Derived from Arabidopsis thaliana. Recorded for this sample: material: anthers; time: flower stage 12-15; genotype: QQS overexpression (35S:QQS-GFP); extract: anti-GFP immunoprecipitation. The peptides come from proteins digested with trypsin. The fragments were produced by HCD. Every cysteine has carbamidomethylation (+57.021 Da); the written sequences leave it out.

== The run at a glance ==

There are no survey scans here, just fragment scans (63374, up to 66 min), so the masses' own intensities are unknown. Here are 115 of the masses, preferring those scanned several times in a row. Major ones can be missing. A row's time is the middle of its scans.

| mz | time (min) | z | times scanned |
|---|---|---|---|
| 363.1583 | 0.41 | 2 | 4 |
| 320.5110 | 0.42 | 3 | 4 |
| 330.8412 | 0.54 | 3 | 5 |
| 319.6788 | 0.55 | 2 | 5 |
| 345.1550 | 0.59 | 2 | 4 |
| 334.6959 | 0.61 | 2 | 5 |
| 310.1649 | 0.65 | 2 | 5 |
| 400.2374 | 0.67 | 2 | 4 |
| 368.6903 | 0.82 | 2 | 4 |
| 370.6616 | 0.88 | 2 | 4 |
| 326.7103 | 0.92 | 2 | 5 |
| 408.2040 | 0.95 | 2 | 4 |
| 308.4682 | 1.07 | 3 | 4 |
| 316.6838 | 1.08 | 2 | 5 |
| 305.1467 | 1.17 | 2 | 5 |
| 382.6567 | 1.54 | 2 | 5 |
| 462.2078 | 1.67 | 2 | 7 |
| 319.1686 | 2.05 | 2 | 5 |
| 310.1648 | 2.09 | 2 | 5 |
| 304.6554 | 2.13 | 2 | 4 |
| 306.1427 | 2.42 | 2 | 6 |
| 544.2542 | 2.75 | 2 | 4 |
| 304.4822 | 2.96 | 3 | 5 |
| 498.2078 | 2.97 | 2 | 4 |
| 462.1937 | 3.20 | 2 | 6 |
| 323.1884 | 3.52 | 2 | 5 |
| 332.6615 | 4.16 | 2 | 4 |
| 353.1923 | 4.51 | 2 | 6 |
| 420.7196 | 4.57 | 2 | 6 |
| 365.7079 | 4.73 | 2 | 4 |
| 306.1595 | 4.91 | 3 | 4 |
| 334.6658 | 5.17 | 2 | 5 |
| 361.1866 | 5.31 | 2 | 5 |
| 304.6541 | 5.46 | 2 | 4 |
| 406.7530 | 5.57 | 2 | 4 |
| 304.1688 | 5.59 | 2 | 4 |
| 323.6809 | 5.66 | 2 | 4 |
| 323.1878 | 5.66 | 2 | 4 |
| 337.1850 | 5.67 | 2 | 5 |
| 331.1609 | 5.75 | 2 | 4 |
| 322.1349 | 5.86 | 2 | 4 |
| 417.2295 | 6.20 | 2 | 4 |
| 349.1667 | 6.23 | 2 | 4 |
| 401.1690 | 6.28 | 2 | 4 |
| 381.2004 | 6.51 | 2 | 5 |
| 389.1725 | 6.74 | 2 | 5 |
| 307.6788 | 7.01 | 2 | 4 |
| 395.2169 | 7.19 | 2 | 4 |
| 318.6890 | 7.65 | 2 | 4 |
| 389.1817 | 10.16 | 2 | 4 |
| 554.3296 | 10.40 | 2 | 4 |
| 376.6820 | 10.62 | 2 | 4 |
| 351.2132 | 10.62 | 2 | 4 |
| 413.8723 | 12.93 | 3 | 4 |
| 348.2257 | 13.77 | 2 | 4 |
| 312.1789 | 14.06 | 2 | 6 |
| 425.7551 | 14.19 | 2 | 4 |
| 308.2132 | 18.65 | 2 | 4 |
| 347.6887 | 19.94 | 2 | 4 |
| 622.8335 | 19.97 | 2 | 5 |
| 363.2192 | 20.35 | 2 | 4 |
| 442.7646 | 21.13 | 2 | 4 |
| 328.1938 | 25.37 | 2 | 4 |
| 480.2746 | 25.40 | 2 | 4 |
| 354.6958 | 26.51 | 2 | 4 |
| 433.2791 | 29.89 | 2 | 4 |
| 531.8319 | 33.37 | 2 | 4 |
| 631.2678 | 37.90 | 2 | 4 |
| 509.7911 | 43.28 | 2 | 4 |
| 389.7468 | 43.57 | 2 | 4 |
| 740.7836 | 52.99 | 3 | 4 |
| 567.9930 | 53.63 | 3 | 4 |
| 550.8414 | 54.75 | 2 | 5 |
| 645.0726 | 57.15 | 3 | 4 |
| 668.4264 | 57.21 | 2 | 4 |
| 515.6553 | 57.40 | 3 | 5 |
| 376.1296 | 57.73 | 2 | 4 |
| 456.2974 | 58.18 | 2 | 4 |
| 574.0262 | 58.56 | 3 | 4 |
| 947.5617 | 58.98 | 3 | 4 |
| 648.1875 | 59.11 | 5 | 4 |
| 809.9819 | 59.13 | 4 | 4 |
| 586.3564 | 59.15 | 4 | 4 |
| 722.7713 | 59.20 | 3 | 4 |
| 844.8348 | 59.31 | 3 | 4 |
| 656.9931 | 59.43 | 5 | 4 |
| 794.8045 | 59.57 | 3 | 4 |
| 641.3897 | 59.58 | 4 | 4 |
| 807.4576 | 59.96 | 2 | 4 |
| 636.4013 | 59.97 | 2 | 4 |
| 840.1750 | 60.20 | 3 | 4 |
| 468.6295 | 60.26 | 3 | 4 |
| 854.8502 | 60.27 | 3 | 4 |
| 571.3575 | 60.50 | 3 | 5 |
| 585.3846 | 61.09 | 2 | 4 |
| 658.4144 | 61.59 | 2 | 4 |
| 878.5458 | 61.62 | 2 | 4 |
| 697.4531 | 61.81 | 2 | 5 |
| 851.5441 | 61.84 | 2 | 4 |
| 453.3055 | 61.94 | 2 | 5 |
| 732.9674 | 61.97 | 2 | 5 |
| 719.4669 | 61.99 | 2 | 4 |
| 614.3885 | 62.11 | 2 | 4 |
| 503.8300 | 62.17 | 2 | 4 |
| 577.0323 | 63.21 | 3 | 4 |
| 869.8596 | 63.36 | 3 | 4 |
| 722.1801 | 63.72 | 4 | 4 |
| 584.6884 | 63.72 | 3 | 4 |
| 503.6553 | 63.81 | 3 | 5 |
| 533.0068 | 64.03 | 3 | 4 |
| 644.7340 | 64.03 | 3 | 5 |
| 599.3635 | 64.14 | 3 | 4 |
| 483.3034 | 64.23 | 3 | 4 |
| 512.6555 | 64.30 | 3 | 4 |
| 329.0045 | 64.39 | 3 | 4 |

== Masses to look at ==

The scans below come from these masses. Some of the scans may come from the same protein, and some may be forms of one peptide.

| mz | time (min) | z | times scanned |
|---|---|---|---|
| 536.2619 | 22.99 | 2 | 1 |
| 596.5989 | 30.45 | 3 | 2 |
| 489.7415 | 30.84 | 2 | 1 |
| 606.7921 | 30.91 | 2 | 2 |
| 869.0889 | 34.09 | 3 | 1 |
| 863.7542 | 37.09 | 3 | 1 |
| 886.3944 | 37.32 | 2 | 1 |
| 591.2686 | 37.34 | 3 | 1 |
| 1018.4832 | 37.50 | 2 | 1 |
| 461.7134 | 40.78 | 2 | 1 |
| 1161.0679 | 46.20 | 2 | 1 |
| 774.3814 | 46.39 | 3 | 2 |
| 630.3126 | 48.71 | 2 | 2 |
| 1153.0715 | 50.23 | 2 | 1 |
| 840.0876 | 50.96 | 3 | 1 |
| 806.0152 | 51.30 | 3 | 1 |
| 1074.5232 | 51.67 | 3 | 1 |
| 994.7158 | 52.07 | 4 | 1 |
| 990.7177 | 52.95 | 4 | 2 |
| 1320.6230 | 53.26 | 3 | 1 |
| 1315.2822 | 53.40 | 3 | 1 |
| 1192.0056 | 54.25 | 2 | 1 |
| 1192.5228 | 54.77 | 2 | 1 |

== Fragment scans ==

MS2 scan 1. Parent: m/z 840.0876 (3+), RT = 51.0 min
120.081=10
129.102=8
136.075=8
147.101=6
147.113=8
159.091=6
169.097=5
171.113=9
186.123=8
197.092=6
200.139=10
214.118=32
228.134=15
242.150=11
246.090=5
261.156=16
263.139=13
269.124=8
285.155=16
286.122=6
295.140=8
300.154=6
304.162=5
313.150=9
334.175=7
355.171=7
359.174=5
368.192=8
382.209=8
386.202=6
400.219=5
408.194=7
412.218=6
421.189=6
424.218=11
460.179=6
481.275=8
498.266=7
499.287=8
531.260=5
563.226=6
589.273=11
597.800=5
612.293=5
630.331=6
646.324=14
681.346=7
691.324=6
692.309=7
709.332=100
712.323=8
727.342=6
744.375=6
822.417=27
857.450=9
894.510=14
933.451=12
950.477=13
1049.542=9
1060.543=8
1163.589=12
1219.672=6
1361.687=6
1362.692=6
Top candidate: VNATLMNIADNPTNVQLPGMYNK
Certainty: 99%
Fragment ions: 147.113 = y1, 261.156 = y2, 424.218 = y3, 709.332 = y6, 355.171 = y6²⁺, 822.417 = y7, 950.477 = y8, 1049.542 = y9, 1163.589 = y10, 1361.687 = y12, 681.346 = y12²⁺, 214.118 = b2, 285.155 = b3, 386.202 = b4, 499.287 = b5, 630.331 = b6, 744.375 = b7, 857.450 = b8, 129.102 = y1-H2O, 692.309 = y6-NH3, 933.451 = y8-NH3, 197.092 = b2-NH3, 368.192 = b4-H2O, 481.275 = b5-H2O, 727.342 = b7-NH3, 186.123 = a2, 200.139 = int NI-CO, 228.134 = int NI, 242.150 = int QL, 246.090 = int MN, 286.122 = int PGM, 295.140 = int NPT-H2O, 300.154 = int IAD, 313.150 = int NPT, 359.174 = int LMN, 400.219 = int NATL, 412.218 = int PTNV, 563.226 = int PGMYN, 136.075 = imm(Y), 1362.692 = y12 isotope

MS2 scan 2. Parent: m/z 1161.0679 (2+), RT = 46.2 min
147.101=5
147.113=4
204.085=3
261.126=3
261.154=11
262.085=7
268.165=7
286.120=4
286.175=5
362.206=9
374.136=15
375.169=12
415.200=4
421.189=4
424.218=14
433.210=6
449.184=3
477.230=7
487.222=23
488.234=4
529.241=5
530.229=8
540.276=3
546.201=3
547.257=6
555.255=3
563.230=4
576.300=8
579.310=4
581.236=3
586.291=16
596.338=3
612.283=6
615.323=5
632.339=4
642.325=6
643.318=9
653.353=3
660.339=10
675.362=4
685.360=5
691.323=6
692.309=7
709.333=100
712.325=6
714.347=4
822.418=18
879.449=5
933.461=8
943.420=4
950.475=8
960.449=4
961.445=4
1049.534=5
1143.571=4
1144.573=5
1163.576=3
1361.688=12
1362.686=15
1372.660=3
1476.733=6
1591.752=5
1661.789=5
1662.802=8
Compared with scan 1, the neutral mass is about 197.12 Da lighter. Recurring here: that scan's y2, y3, y6, y7, y8, y9, y10 and y12. Shifted by that mass: that scan's b6 to 433.210 (b4 here), b7 to 547.257 (b5 here), b8 to 660.339 (b6 here).
Top candidate: ATLM[+15.9949]NIADNPTNVQLPGMYNK
Certainty: 99%
Fragment ions: 147.113 = y1, 261.154 = y2, 424.218 = y3, 555.255 = y4, 612.283 = y5, 709.333 = y6, 822.418 = y7, 950.475 = y8, 1049.534 = y9, 1163.576 = y10, 1361.688 = y12, 1661.789 = y15, 286.175 = b3, 433.210 = b4, 547.257 = b5, 660.339 = b6, 960.449 = b9, 692.309 = y6-NH3, 933.461 = y8-NH3, 268.165 = b3-H2O, 415.200 = b4-H2O, 529.241 = b5-H2O, 530.229 = b5-NH3, 596.338 = b6-CH4SO, 642.325 = b6-H2O, 643.318 = b6-NH3, 714.347 = b7-NH3, 943.420 = b9-NH3, 632.339 = a6, 261.126 = int LM[+15.9949], 262.085 = int M[+15.9949]N, 286.120 = int PGM, 375.169 = int LM[+15.9949]N, 449.184 = int PGMY, 540.276 = int PTNVQ, 563.230 = int PGMYN, 961.445 = b9 isotope, 1362.686 = y12 isotope, 1662.802 = y15 isotope

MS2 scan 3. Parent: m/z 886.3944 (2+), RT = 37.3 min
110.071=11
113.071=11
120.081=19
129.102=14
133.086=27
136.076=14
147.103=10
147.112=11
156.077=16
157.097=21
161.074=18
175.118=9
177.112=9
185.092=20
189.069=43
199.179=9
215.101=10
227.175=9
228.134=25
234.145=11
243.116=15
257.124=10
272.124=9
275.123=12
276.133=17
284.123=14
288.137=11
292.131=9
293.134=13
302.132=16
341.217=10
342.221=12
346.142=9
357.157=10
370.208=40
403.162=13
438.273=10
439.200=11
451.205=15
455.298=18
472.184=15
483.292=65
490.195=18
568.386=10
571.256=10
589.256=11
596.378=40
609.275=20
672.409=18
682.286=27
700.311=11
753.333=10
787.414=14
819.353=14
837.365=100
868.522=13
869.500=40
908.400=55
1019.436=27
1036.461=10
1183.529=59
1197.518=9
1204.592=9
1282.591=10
Top candidate: GMVDSVFQAPMGTGTHH
Certainty: 99%
Fragment ions: 156.077 = y1, 293.134 = y2, 451.205 = y4, 609.275 = y6, 837.365 = y8, 908.400 = y9, 1036.461 = y10, 1183.529 = y11, 1282.591 = y12, 189.069 = b2, 288.137 = b3, 403.162 = b4, 490.195 = b5, 589.256 = b6, 275.123 = y2-H2O, 819.353 = y8-H2O, 1019.436 = y10-NH3, 472.184 = b5-H2O, 571.256 = b6-H2O, 161.074 = a2, 215.101 = int VD, 276.133 = int FQ, 284.123 = int VDS-H2O, 302.132 = int VDS, 346.142 = int MVD, 357.157 = int APMG, 110.071 = imm(H), 120.081 = imm(F)

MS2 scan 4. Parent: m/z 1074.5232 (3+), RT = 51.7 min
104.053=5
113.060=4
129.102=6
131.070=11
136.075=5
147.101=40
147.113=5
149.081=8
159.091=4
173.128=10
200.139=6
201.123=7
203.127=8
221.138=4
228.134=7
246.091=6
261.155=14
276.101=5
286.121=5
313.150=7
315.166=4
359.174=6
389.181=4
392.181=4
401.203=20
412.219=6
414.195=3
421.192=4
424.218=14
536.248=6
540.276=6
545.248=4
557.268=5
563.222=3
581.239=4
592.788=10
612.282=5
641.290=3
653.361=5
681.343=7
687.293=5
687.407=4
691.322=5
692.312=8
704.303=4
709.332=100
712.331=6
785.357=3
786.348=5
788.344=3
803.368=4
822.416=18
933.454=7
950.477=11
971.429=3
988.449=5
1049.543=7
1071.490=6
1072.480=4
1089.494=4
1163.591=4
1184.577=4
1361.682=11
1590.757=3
Against scan 2, the neutral mass is about 900.43 Da heavier. The peaks in common include scan 2's y3, y5, y6, y7, y8, y9, y10 and y12.
Top candidate: TVNNQM[+15.9949]VNATLMNIADNPTNVQLPGMYNK
Certainty: 99%
Fragment ions: 147.113 = y1, 261.155 = y2, 424.218 = y3, 612.282 = y5, 709.332 = y6, 822.416 = y7, 950.477 = y8, 1049.543 = y9, 1163.591 = y10, 1361.682 = y12, 681.343 = y12²⁺, 1590.757 = y14, 201.123 = b2, 315.166 = b3, 557.268 = b5, 704.303 = b6, 803.368 = b7, 988.449 = b9, 1089.494 = b10, 129.102 = y1-H2O, 692.312 = y6-NH3, 933.454 = y8-NH3, 785.357 = b7-H2O, 786.348 = b7-NH3, 971.429 = b9-NH3, 1071.490 = b10-H2O, 1072.480 = b10-NH3, 1184.577 = b11-H2O, 173.128 = a2, 200.139 = int NI-CO, 228.134 = int NI, 246.091 = int MN, 276.101 = int QM[+15.9949], 286.121 = int PGM, 313.150 = int NPT, 359.174 = int LMN, 412.219 = int PTNV, 414.195 = int NIAD, 540.276 = int PTNVQ, 653.361 = int PTNVQL, 104.053 = imm(M), 136.075 = imm(Y)

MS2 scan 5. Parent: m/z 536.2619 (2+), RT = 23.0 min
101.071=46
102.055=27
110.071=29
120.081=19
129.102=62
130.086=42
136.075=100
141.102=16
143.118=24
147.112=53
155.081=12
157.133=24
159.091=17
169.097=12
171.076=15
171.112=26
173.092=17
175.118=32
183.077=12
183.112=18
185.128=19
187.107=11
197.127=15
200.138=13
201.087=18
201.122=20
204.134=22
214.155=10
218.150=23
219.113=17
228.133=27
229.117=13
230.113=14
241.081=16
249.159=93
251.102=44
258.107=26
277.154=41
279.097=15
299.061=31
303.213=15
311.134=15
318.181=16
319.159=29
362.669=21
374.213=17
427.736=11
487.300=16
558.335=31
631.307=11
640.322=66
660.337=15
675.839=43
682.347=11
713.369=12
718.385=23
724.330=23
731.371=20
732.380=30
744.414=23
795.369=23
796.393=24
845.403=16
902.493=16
Top candidate: YIAPAFM[+15.9949]DK
Certainty: 35%
Fragment ions: 147.112 = y1, 724.330 = y6, 362.669 = y6²⁺, 795.369 = y7, 277.154 = b2, 129.102 = y1-H2O, 130.086 = y1-NH3, 660.337 = y6-CH4SO, 731.371 = y7-CH4SO, 249.159 = a2, 120.081 = imm(F), 136.075 = imm(Y)

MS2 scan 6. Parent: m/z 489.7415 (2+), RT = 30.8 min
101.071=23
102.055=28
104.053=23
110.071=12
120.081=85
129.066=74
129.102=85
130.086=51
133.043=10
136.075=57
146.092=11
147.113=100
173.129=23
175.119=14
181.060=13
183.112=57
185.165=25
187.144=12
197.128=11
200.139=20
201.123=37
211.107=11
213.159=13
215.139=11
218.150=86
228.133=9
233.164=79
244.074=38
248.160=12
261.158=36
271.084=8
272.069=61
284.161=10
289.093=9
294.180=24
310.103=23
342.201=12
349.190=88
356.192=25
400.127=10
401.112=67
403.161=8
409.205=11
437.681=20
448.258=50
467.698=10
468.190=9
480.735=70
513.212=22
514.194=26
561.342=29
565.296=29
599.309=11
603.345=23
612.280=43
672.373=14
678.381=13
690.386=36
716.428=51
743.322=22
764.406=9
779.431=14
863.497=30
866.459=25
Top candidate: QCELVMAK
Certainty: 99%
Fragment ions: 147.113 = y1, 218.150 = y2, 349.190 = y3, 448.258 = y4, 561.342 = y5, 690.386 = y6, 289.093 = b2, 129.102 = y1-H2O, 130.086 = y1-NH3, 200.139 = y2-H2O, 201.123 = y2-NH3, 672.373 = y6-H2O, 271.084 = b2-H2O, 272.069 = b2-NH3, 400.127 = b3-H2O, 401.112 = b3-NH3, 513.212 = b4-H2O, 514.194 = b4-NH3, 612.280 = b5-H2O, 743.322 = b6-H2O, 101.071 = a1, 480.735 = precursor-H2O²⁺, 185.165 = int LV-CO, 213.159 = int LV, 342.201 = int ELV, 403.161 = int CEL, 102.055 = imm(E), 104.053 = imm(M), 133.043 = imm(C(cam))

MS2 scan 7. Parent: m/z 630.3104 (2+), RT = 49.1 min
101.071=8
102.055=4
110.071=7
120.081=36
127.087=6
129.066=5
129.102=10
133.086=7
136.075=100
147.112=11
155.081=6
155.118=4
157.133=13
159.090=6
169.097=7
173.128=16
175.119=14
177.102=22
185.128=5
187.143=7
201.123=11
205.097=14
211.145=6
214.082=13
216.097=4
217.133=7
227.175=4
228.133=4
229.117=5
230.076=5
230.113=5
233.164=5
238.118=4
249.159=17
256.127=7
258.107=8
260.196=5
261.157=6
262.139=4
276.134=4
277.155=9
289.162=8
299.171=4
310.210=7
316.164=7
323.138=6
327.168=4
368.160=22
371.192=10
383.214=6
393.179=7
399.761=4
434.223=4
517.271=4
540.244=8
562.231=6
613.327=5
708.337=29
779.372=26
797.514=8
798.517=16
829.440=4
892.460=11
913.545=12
Top candidate: GFYIAPAFMDK
Certainty: 99%
Fragment ions: 147.112 = y1, 262.139 = y2, 393.179 = y3, 540.244 = y4, 708.337 = y6, 779.372 = y7, 892.460 = y8, 205.097 = b2, 368.160 = b3, 129.102 = y1-H2O, 177.102 = a2, 157.133 = int IA-CO, 169.097 = int AP, 185.128 = int IA, 249.159 = int YI-CO, 277.155 = int YI, 316.164 = int PAF, 562.231 = int PAFMD, 120.081 = imm(F), 136.075 = imm(Y)

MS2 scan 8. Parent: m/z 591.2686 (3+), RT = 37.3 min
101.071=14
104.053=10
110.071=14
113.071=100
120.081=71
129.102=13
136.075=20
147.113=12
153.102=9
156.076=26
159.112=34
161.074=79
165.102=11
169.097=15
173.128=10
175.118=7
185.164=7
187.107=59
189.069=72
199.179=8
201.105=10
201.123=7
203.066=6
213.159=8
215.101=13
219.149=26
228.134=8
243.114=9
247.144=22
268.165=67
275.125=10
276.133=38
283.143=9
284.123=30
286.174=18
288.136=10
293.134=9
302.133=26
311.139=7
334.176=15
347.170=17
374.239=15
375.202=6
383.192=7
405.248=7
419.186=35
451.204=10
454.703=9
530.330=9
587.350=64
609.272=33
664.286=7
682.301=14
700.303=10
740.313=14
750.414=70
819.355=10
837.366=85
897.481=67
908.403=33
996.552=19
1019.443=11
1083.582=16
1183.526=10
Same neutral mass as scan 3, in a different charge state and at about the same time. Recurring here: scan 3's b3, y1, y2, y4, y6, y8, y9 and y11.
Top candidate: GMVDSVFQAPMGTGTHH
Certainty: 99%
Fragment ions: 156.076 = y1, 293.134 = y2, 451.204 = y4, 609.272 = y6, 740.313 = y7, 837.366 = y8, 419.186 = y8²⁺, 908.403 = y9, 454.703 = y9²⁺, 1183.526 = y11, 189.069 = b2, 288.136 = b3, 275.125 = y2-H2O, 819.355 = y8-H2O, 1019.443 = y10-NH3, 161.074 = a2, 284.123 = int VDS-H2O, 302.133 = int VDS, 334.176 = int SVF, 347.170 = int FQA, 375.202 = int VFQ, 101.071 = imm(Q), 104.053 = imm(M), 110.071 = imm(H), 120.081 = imm(F)

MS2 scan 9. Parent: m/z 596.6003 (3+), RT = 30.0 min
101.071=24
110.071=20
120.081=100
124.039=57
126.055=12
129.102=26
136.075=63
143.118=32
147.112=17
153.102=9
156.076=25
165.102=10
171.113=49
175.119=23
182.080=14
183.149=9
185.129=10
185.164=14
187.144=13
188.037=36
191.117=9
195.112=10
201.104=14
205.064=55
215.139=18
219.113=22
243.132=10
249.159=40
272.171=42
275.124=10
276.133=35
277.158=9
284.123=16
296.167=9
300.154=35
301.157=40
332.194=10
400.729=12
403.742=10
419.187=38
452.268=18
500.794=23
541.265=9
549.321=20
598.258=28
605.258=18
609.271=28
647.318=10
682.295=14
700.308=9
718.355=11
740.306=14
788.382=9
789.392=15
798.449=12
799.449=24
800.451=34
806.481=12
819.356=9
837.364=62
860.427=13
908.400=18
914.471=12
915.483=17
Against scan 8, this peptide measures about 16.00 Da heavier. The peaks in common include scan 8's y1, y6, y7, y8, y8²⁺ and y9. Moved by the same mass: scan 8's b2 to 205.064.
Top candidate: GM[+15.9949]VDSVFQAPMGTGTHH
Certainty: 90%
Fragment ions: 156.076 = y1, 609.271 = y6, 740.306 = y7, 837.364 = y8, 419.187 = y8²⁺, 908.400 = y9, 205.064 = b2, 605.258 = b6, 275.124 = y2-H2O, 819.356 = y8-H2O, 276.133 = a3, 101.071 = imm(Q), 110.071 = imm(H), 120.081 = imm(F)

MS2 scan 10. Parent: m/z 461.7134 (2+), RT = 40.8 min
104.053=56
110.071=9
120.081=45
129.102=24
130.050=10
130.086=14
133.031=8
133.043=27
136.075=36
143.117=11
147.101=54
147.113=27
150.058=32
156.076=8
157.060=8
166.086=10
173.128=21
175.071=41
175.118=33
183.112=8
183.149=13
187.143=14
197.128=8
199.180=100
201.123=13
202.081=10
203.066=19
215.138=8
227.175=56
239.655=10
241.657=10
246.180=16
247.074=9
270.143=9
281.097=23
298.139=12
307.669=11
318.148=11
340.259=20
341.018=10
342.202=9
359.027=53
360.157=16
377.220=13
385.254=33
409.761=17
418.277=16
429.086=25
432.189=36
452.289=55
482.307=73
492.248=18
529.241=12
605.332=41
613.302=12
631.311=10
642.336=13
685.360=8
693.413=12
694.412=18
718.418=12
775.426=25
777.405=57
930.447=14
Top candidate: M[+15.9949]GINPIMM
Certainty: 80%
Fragment ions: 150.058 = y1, 281.097 = y2, 318.148 = b3, 432.189 = b4, 529.241 = b5, 104.053 = imm(M)

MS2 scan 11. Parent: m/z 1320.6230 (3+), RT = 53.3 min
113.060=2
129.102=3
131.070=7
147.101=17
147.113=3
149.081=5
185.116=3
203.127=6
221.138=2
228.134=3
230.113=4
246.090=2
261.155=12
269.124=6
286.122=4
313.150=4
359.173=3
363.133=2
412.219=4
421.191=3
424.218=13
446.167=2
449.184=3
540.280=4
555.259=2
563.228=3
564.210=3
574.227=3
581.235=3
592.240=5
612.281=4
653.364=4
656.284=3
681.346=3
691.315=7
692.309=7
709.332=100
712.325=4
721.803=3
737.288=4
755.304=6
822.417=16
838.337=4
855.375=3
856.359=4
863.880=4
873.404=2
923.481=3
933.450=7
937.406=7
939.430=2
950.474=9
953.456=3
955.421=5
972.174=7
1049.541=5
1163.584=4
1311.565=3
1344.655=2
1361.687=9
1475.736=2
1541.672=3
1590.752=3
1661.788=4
Relative to scan 4, the neutral mass is about 738.30 Da heavier. The peaks in common include that scan's y6, y7, y8, y9, y10, y12, y12²⁺ and y14. Shifted by that mass: that scan's b7 to 1541.672 (b14 here).
Top candidate: M[+15.9949]GGTTQYTVNNQMVNATLMNIADNPTNVQLPGMYNK
Certainty: 99%
Fragment ions: 147.113 = y1, 261.155 = y2, 424.218 = y3, 555.259 = y4, 612.281 = y5, 709.332 = y6, 822.417 = y7, 950.474 = y8, 1049.541 = y9, 1163.584 = y10, 1361.687 = y12, 681.346 = y12²⁺, 1475.736 = y13, 1590.752 = y14, 1661.788 = y15, 363.133 = b4, 592.240 = b6, 755.304 = b7, 955.421 = b9, 1311.565 = b12, 1541.672 = b14, 129.102 = y1-H2O, 692.309 = y6-NH3, 933.450 = y8-NH3, 1344.655 = y12-NH3, 446.167 = b5-H2O, 574.227 = b6-H2O, 737.288 = b7-H2O, 838.337 = b8-H2O, 937.406 = b9-H2O, 228.134 = int NI, 230.113 = int TQ, 246.090 = int MN, 286.122 = int PGM, 313.150 = int NPT, 359.173 = int QMV, 412.219 = int PTNV, 449.184 = int PGMY, 540.280 = int PTNVQ, 563.228 = int PGMYN, 653.364 = int PTNVQL

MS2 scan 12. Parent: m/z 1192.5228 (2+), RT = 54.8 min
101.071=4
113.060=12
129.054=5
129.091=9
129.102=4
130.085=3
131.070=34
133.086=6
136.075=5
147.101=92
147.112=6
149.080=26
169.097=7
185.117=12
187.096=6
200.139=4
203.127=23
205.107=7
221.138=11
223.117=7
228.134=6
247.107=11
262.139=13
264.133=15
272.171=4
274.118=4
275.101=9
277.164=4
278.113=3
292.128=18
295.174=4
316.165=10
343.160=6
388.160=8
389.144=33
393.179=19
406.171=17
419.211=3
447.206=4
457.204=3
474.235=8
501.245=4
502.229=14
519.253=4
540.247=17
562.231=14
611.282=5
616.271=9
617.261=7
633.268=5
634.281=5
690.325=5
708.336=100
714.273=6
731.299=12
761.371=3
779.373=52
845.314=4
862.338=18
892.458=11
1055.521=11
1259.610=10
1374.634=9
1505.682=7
Compared with scan 7, the neutral mass is about 1124.42 Da heavier. The peaks in common include that scan's y1, y2, y3, y4, y6, y7 and y8.
Top candidate: QYNLDNMMDGFYIAPAFMDK
Certainty: 99%
Fragment ions: 147.112 = y1, 262.139 = y2, 393.179 = y3, 540.247 = y4, 611.282 = y5, 708.336 = y6, 779.373 = y7, 892.458 = y8, 1055.521 = y9, 1259.610 = y11, 1374.634 = y12, 1505.682 = y13, 292.128 = b2, 406.171 = b3, 519.253 = b4, 634.281 = b5, 129.102 = y1-H2O, 130.085 = y1-NH3, 690.325 = y6-H2O, 274.118 = b2-H2O, 275.101 = b2-NH3, 388.160 = b3-H2O, 389.144 = b3-NH3, 501.245 = b4-H2O, 502.229 = b4-NH3, 616.271 = b5-H2O, 617.261 = b5-NH3, 731.299 = b6-NH3, 862.338 = b7-NH3, 101.071 = a1, 264.133 = a2, 169.097 = int AP, 200.139 = int NL-CO, 228.134 = int NL, 278.113 = int YN, 316.165 = int PAF, 343.160 = int NLD, 447.206 = int PAFM, 457.204 = int NLDN, 562.231 = int PAFMD, 136.075 = imm(Y)

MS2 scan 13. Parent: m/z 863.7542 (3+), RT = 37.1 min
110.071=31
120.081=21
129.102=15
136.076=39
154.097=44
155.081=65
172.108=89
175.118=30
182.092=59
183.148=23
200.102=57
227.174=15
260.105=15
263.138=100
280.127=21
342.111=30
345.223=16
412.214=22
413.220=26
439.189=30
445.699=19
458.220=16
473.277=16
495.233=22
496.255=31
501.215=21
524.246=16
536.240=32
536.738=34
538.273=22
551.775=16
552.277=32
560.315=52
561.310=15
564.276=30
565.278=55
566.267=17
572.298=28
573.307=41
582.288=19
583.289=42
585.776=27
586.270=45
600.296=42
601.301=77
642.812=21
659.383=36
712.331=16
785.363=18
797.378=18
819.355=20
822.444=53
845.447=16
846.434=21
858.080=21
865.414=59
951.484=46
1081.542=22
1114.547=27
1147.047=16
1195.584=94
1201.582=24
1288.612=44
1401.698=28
Top candidate: QAPMGTGTHHAVLSSYEYVSQGLR
Certainty: 99%
Fragment ions: 175.118 = y1, 345.223 = y3, 473.277 = y4, 560.315 = y5, 659.383 = y6, 822.444 = y7, 951.484 = y8, 1114.547 = y9, 1201.582 = y10, 601.301 = y10²⁺, 1288.612 = y11, 1401.698 = y12, 1081.542 = y20²⁺, 1147.047 = y21²⁺, 1195.584 = y22²⁺, 200.102 = b2, 586.270 = b6, 182.092 = b2-H2O, 280.127 = b3-NH3, 501.215 = b10-NH3²⁺, 536.240 = b11-H2O²⁺, 536.738 = b11-NH3²⁺, 585.776 = b12-H2O²⁺, 642.812 = b13-NH3²⁺, 172.108 = a2, 858.080 = precursor-NH3³⁺, 263.138 = int YV, 110.071 = imm(H), 136.076 = imm(Y)

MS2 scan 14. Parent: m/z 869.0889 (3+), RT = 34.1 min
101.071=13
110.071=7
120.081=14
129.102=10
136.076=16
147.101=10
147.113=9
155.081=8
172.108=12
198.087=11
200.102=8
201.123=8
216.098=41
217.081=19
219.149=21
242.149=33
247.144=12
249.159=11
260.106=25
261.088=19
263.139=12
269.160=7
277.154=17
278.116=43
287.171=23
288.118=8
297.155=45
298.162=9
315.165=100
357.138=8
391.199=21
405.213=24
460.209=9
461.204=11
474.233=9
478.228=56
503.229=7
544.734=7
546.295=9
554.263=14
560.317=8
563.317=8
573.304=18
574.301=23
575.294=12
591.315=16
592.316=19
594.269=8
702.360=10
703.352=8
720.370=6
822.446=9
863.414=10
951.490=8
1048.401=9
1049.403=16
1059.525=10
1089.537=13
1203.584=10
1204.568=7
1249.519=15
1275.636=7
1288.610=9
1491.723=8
Compared with scan 13, this peptide measures about 16.00 Da heavier. The peaks in common include scan 13's b2, y5, y7, y8 and y11. Moved by the same mass, divided by the ion's charge: that scan's y22²⁺ to 1203.584.
Top candidate: QAPM[+15.9949]GTGTHHAVLSSYEYVSQGLR
Certainty: 60%
Fragment ions: 560.317 = y5, 822.446 = y7, 951.490 = y8, 1288.610 = y11, 1203.584 = y22²⁺, 200.102 = b2, 297.155 = b3, 1204.568 = b12, 1491.723 = b15, 544.734 = b11-NH3²⁺, 594.269 = b12-NH3²⁺, 101.071 = a1, 172.108 = a2, 269.160 = a3, 863.414 = precursor-NH3³⁺, 110.071 = imm(H), 136.076 = imm(Y)

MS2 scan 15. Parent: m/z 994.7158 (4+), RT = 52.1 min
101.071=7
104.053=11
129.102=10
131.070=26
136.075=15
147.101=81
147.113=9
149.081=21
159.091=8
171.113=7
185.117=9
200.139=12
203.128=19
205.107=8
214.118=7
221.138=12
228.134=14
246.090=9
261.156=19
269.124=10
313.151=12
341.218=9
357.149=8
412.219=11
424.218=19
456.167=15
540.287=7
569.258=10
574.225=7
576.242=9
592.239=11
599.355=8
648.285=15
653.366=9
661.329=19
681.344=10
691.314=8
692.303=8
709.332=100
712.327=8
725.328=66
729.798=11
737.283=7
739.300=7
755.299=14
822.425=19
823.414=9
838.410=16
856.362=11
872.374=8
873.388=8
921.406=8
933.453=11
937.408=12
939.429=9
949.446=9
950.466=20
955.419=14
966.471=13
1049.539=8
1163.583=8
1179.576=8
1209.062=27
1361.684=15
Relative to scan 11, this peptide measures about 15.99 Da heavier. The peaks in common include that scan's y3, y6, y7, y8, y9, y10, y12 and y12²⁺.
Top candidate: M[+15.9949]GGTTQYTVNNQM[+15.9949]VNATLMNIADNPTNVQLPGMYNK
Certainty: 75%
Alternatives: M[+15.9949]GGTTQYTVNNQMVNATLM[+15.9949]NIADNPTNVQLPGMYNK (15%)
Fragment ions (top candidate): 147.113 = y1, 261.156 = y2, 424.218 = y3, 709.332 = y6, 822.425 = y7, 950.466 = y8, 1049.539 = y9, 1163.583 = y10, 1361.684 = y12, 681.344 = y12²⁺, 592.239 = b6, 755.299 = b7, 856.362 = b8, 955.419 = b9, 129.102 = y1-H2O, 692.303 = y6-NH3, 933.453 = y8-NH3, 574.225 = b6-H2O, 737.283 = b7-H2O, 937.408 = b9-H2O, 313.151 = int NPT, 341.218 = int VQL, 357.149 = int NNQ, 412.219 = int PTNV, 101.071 = imm(Q), 104.053 = imm(M), 136.075 = imm(Y)

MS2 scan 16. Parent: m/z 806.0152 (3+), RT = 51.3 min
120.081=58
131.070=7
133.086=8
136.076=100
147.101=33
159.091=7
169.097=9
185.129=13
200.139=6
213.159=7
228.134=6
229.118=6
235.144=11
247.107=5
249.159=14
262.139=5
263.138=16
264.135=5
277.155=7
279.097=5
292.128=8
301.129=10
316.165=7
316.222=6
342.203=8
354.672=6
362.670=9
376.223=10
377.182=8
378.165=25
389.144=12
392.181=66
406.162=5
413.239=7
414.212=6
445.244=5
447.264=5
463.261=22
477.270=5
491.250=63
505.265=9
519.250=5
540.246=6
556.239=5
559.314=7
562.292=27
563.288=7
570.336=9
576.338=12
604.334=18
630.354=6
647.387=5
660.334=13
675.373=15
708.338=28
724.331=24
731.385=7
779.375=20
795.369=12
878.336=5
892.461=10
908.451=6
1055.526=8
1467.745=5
Relative to scan 12, this peptide measures about 31.99 Da heavier. Shared peaks include scan 12's b2, b4, y2, y4, y6, y7, y8 and y9.
Top candidate: QYNLDNM[+15.9949]M[+15.9949]DGFYIAPAFMDK
Certainty: 75%
Alternatives: QYNLDNM[+15.9949]MDGFYIAPAFM[+15.9949]DK (10%)
Fragment ions (top candidate): 262.139 = y2, 540.246 = y4, 708.338 = y6, 354.672 = y6²⁺, 779.375 = y7, 892.461 = y8, 1055.526 = y9, 292.128 = b2, 519.250 = b4, 389.144 = b3-NH3, 878.336 = b7-NH3, 264.135 = a2, 316.165 = int PAF, 445.244 = int YIAP, 120.081 = imm(F), 136.076 = imm(Y)

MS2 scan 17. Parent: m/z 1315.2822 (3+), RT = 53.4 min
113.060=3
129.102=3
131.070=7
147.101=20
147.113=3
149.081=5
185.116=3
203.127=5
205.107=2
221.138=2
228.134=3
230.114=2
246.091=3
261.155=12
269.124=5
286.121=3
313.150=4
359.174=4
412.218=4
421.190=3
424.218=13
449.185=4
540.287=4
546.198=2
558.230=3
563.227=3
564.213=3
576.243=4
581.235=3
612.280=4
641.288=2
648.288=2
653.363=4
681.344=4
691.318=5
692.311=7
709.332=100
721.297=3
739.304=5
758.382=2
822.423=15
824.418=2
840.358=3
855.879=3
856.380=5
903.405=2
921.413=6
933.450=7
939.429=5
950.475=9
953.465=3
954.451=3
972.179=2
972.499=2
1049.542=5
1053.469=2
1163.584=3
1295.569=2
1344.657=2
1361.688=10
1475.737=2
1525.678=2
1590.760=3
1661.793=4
Against scan 11, the neutral mass is about 16.02 Da lighter. Recurring here: that scan's y8, y9, y10, y12, y12²⁺, y13, y14 and y15. Shifted by that mass: that scan's b12 to 1295.569, b14 to 1525.678.
Top candidate: MGGTTQYTVNNQMVNATLMNIADNPTNVQLPGMYNK
Certainty: 99%
Fragment ions: 147.113 = y1, 261.155 = y2, 424.218 = y3, 612.280 = y5, 709.332 = y6, 822.423 = y7, 950.475 = y8, 1049.542 = y9, 1163.584 = y10, 1361.688 = y12, 681.344 = y12²⁺, 1475.737 = y13, 1590.760 = y14, 1661.793 = y15, 246.091 = b3, 576.243 = b6, 739.304 = b7, 840.358 = b8, 939.429 = b9, 1053.469 = b10, 1295.569 = b12, 1525.678 = b14, 129.102 = y1-H2O, 692.311 = y6-NH3, 933.450 = y8-NH3, 1344.657 = y12-NH3, 558.230 = b6-H2O, 721.297 = b7-H2O, 921.413 = b9-H2O, 228.134 = int NI, 230.114 = int TQ, 286.121 = int PGM, 313.150 = int NPT, 359.174 = int QMV, 412.218 = int PTNV, 449.185 = int PGMY, 563.227 = int PGMYN, 653.363 = int PTNVQL

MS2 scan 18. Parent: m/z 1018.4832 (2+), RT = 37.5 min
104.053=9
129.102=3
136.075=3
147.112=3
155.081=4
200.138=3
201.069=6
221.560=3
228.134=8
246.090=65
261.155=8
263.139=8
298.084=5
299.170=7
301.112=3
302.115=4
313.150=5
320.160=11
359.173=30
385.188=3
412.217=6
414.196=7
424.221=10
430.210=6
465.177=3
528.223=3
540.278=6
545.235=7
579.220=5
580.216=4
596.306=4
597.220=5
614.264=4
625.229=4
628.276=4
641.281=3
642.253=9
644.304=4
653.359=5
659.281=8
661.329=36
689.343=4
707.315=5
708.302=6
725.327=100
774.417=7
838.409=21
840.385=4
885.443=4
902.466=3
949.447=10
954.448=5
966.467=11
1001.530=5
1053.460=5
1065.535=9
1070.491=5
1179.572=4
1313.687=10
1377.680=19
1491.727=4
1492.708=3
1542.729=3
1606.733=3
Compared with scan 2, this peptide measures about 285.17 Da lighter. Recurring here: scan 2's y1, y2 and y3.
Top candidate: MNIADNPTNVQLPGM[+15.9949]YNK
Certainty: 99%
Fragment ions: 147.112 = y1, 261.155 = y2, 424.221 = y3, 628.276 = y5, 725.327 = y6, 838.409 = y7, 966.467 = y8, 1065.535 = y9, 1179.572 = y10, 1377.680 = y12, 689.343 = y12²⁺, 1491.727 = y13, 246.090 = b2, 359.173 = b3, 430.210 = b4, 545.235 = b5, 659.281 = b6, 1070.491 = b10, 129.102 = y1-H2O, 661.329 = y6-CH4SO, 708.302 = y6-NH3, 902.466 = y8-CH4SO, 949.447 = y8-NH3, 1313.687 = y12-CH4SO, 642.253 = b6-NH3, 1053.460 = b10-NH3, 155.081 = int PG, 200.138 = int NI-CO, 228.134 = int NI, 299.170 = int NIA, 301.112 = int ADN, 302.115 = int PGM[+15.9949], 313.150 = int NPT, 412.217 = int PTNV, 414.196 = int NIAD, 465.177 = int PGM[+15.9949]Y, 540.278 = int PTNVQ, 579.220 = int PGM[+15.9949]YN, 653.359 = int PTNVQL, 104.053 = imm(M), 136.075 = imm(Y)

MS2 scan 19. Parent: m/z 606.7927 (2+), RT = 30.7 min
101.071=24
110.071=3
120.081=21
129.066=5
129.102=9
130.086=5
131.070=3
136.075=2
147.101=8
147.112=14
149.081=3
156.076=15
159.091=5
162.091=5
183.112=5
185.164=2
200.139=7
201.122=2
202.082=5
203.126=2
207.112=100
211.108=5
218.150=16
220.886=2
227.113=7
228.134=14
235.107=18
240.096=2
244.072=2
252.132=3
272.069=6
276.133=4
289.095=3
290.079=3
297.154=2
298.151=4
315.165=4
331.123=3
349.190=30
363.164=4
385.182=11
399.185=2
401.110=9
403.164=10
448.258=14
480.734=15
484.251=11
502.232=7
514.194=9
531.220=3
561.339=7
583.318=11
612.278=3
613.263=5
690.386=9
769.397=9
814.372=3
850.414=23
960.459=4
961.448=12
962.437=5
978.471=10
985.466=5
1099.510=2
Compared with scan 6, this peptide measures about 234.10 Da heavier. The peaks in common include scan 6's y1, y2, y3, y4, y5 and y6.
Top candidate: SFQCELVMAK
Certainty: 99%
Fragment ions: 147.112 = y1, 218.150 = y2, 349.190 = y3, 448.258 = y4, 561.339 = y5, 690.386 = y6, 850.414 = y7, 978.471 = y8, 235.107 = b2, 363.164 = b3, 129.102 = y1-H2O, 130.086 = y1-NH3, 200.139 = y2-H2O, 201.122 = y2-NH3, 960.459 = y8-H2O, 961.448 = y8-NH3, 480.734 = y8-H2O²⁺, 207.112 = a2, 272.069 = int CE-H2O, 276.133 = int FQ, 289.095 = int QC, 290.079 = int CE, 403.164 = int CEL, 502.232 = int CELV, 531.220 = int QCEL, 101.071 = imm(Q), 120.081 = imm(F)

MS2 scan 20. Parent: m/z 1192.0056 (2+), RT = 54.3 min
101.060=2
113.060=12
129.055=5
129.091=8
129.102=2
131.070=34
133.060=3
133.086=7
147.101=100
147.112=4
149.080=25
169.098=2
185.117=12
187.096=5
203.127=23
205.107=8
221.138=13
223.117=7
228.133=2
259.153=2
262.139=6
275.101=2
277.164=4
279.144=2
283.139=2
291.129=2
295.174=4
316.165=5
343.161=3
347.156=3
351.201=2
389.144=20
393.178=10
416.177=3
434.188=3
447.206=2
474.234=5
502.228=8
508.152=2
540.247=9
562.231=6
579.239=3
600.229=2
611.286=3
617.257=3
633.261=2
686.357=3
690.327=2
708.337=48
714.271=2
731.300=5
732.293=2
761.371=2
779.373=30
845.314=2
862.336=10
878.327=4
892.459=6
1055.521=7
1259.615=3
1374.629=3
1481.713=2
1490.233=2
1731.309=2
Relative to scan 12, the neutral mass is about 1.03 Da lighter. Shared peaks include that scan's y4, y5, y6, y7, y8, y9, y11 and y12.
Top candidate: [-17.0265]-QYNLDNMM[+15.9949]DGFYIAPAFMDK
Certainty: 95%
Fragment ions: 147.112 = y1, 262.139 = y2, 393.178 = y3, 540.247 = y4, 611.286 = y5, 708.337 = y6, 779.373 = y7, 892.459 = y8, 1055.521 = y9, 1259.615 = y11, 1374.629 = y12, 275.101 = b2, 389.144 = b3, 502.228 = b4, 617.257 = b5, 731.300 = b6, 862.336 = b7, 129.102 = y1-H2O, 690.327 = y6-H2O, 761.371 = y7-H2O, 600.229 = b5-NH3, 714.271 = b6-NH3, 845.314 = b7-NH3, 474.234 = a4, 316.165 = int PAF, 343.161 = int NLD, 447.206 = int PAFM, 508.152 = int DNMM[+15.9949], 562.231 = int PAFMD

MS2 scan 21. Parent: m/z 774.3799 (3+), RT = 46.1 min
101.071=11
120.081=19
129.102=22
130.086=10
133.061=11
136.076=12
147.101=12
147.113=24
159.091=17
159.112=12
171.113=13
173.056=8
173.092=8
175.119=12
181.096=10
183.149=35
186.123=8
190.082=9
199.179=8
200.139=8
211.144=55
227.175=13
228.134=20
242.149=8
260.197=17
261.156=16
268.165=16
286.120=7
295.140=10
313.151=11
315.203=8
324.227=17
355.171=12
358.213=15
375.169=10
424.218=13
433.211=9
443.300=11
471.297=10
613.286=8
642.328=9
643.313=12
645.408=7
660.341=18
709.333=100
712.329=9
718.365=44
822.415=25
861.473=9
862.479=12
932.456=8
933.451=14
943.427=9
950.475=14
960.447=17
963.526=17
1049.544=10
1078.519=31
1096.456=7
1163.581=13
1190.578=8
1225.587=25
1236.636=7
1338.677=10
The same neutral mass as scan 2, in a different charge state and at about the same time. Recurring here: that scan's y1, y2, y3, y6, y7, y8, y9 and y10.
Top candidate: ATLM[+15.9949]NIADNPTNVQLPGMYNK
Certainty: 99%
Fragment ions: 147.113 = y1, 261.156 = y2, 424.218 = y3, 709.333 = y6, 355.171 = y6²⁺, 822.415 = y7, 950.475 = y8, 1049.544 = y9, 1163.581 = y10, 173.092 = b2, 433.211 = b4, 660.341 = b6, 960.447 = b9, 129.102 = y1-H2O, 130.086 = y1-NH3, 933.451 = y8-NH3, 268.165 = b3-H2O, 642.328 = b6-H2O, 643.313 = b6-NH3, 932.456 = a9, 286.120 = int PGM, 295.140 = int NPT-H2O, 313.151 = int NPT, 375.169 = int LM[+15.9949]N, 101.071 = imm(Q), 136.076 = imm(Y)

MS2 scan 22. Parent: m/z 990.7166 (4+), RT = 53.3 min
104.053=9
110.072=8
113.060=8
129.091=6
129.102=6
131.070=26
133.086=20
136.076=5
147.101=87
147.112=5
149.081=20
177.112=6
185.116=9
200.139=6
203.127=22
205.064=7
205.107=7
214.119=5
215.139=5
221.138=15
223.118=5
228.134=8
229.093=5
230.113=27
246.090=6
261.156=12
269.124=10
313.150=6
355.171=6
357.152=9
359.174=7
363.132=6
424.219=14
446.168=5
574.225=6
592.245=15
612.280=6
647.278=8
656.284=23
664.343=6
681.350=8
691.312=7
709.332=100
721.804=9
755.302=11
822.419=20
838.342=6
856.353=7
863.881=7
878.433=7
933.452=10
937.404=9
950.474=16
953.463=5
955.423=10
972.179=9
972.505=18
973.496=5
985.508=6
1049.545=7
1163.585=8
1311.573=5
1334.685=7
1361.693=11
Same neutral mass as scan 11, at another charge and at about the same time. Recurring here: scan 11's y5, y6, y7, y8, y9, y10, y12 and y12²⁺.
Top candidate: M[+15.9949]GGTTQYTVNNQMVNATLMNIADNPTNVQLPGMYNK
Certainty: 90%
Fragment ions: 147.112 = y1, 261.156 = y2, 424.219 = y3, 612.280 = y5, 709.332 = y6, 355.171 = y6²⁺, 822.419 = y7, 950.474 = y8, 1049.545 = y9, 1163.585 = y10, 1361.693 = y12, 681.350 = y12²⁺, 205.064 = b2, 363.132 = b4, 592.245 = b6, 755.302 = b7, 856.353 = b8, 955.423 = b9, 1311.573 = b12, 129.102 = y1-H2O, 933.452 = y8-NH3, 446.168 = b5-H2O, 574.225 = b6-H2O, 838.342 = b8-H2O, 937.404 = b9-H2O, 200.139 = int NI-CO, 214.119 = int VN, 215.139 = int TL, 228.134 = int NI, 229.093 = int NN, 230.113 = int TQ, 246.090 = int MN, 313.150 = int NPT, 357.152 = int NNQ, 359.174 = int QMV, 104.053 = imm(M), 136.076 = imm(Y)

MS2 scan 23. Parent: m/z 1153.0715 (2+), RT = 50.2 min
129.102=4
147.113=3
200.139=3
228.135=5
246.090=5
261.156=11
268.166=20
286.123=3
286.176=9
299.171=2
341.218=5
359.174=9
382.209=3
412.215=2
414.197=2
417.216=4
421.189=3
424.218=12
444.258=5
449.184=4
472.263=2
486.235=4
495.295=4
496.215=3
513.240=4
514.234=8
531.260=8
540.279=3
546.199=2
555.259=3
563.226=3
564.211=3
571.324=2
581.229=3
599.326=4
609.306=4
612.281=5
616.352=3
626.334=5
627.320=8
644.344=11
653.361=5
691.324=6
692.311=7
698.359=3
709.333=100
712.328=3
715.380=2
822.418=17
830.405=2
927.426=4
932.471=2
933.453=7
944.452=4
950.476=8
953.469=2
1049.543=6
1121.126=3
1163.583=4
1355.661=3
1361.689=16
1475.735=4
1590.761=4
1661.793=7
Relative to scan 21, this peptide measures about 15.99 Da lighter. The peaks in common include that scan's y1, y2, y3, y6, y7, y8, y9 and y10. Shifted by that mass: scan 21's b4 to 417.216, b6 to 644.344, b9 to 944.452.
Top candidate: ATLMNIADNPTNVQLPGMYNK
Certainty: 99%
Fragment ions: 147.113 = y1, 261.156 = y2, 424.218 = y3, 555.259 = y4, 612.281 = y5, 709.333 = y6, 822.418 = y7, 950.476 = y8, 1049.543 = y9, 1163.583 = y10, 1361.689 = y12, 1475.735 = y13, 1590.761 = y14, 1661.793 = y15, 286.176 = b3, 417.216 = b4, 531.260 = b5, 644.344 = b6, 715.380 = b7, 830.405 = b8, 944.452 = b9, 1355.661 = b13, 129.102 = y1-H2O, 692.311 = y6-NH3, 933.453 = y8-NH3, 268.166 = b3-H2O, 514.234 = b5-NH3, 626.334 = b6-H2O, 627.320 = b6-NH3, 698.359 = b7-NH3, 927.426 = b9-NH3, 616.352 = a6, 200.139 = int NI-CO, 228.135 = int NI, 246.090 = int MN, 286.123 = int PGM, 299.171 = int NIA, 341.218 = int VQL, 359.174 = int LMN, 414.197 = int NIAD, 449.184 = int PGMY, 540.279 = int PTNVQ, 563.226 = int PGMYN, 653.361 = int PTNVQL

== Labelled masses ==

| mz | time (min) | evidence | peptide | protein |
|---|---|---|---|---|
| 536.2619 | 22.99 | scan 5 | YIAPAFM[+15.9949]DK (only a guess) | RCA, if the peptide is right |
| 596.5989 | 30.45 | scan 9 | GM[+15.9949]VDSVFQAPMGTGTHH | RCA |
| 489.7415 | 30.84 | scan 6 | QCELVMAK | RCA |
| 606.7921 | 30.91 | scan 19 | SFQCELVMAK | RCA |
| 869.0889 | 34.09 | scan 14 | QAPM[+15.9949]GTGTHHAVLSSYEYVSQGLR (uncertain) | RCA, if the peptide is right |
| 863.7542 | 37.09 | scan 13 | QAPMGTGTHHAVLSSYEYVSQGLR | RCA |
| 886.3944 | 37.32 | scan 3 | GMVDSVFQAPMGTGTHH | RCA |
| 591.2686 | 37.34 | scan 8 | GMVDSVFQAPMGTGTHH | RCA |
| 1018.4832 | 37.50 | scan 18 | MNIADNPTNVQLPGM[+15.9949]YNK | RCA |
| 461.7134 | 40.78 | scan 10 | M[+15.9949]GINPIMM (uncertain) | RCA, if the peptide is right |
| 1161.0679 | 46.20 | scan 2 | ATLM[+15.9949]NIADNPTNVQLPGMYNK | RCA |
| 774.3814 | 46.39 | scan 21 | ATLM[+15.9949]NIADNPTNVQLPGMYNK | RCA |
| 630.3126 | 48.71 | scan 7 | GFYIAPAFMDK | RCA |
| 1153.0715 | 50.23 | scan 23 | ATLMNIADNPTNVQLPGMYNK | RCA |
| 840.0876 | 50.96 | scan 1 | VNATLMNIADNPTNVQLPGMYNK | RCA |
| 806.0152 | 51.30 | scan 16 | QYNLDNM[+15.9949]M[+15.9949]DGFYIAPAFMDK (site uncertain) | RCA |
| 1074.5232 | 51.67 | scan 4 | TVNNQM[+15.9949]VNATLMNIADNPTNVQLPGMYNK | RCA |
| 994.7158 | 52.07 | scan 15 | M[+15.9949]GGTTQYTVNNQM[+15.9949]VNATLMNIADNPTNVQLPGMYNK (site uncertain) | RCA |
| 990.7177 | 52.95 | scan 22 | M[+15.9949]GGTTQYTVNNQMVNATLMNIADNPTNVQLPGMYNK | RCA |
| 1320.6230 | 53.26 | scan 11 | M[+15.9949]GGTTQYTVNNQMVNATLMNIADNPTNVQLPGMYNK | RCA |
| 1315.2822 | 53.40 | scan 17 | MGGTTQYTVNNQMVNATLMNIADNPTNVQLPGMYNK | RCA |
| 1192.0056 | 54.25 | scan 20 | [-17.0265]-QYNLDNMM[+15.9949]DGFYIAPAFMDK | RCA |
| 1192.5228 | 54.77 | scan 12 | QYNLDNMMDGFYIAPAFMDK | RCA |

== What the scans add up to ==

- Scans 1, 2, 3, 4, 6, 7, 8, 9, 11, 12, 13, 15, 16, 17, 18, 19, 20, 21, 22 and 23: 11 peptides of Ribulose bisphosphate carboxylase/oxygenase activase, chloroplastic (RCA, P10896). These scans cover residues 90-140, 172-181 and 237-272 of its 474 residues. Scans 5, 10 and 14 may belong here too.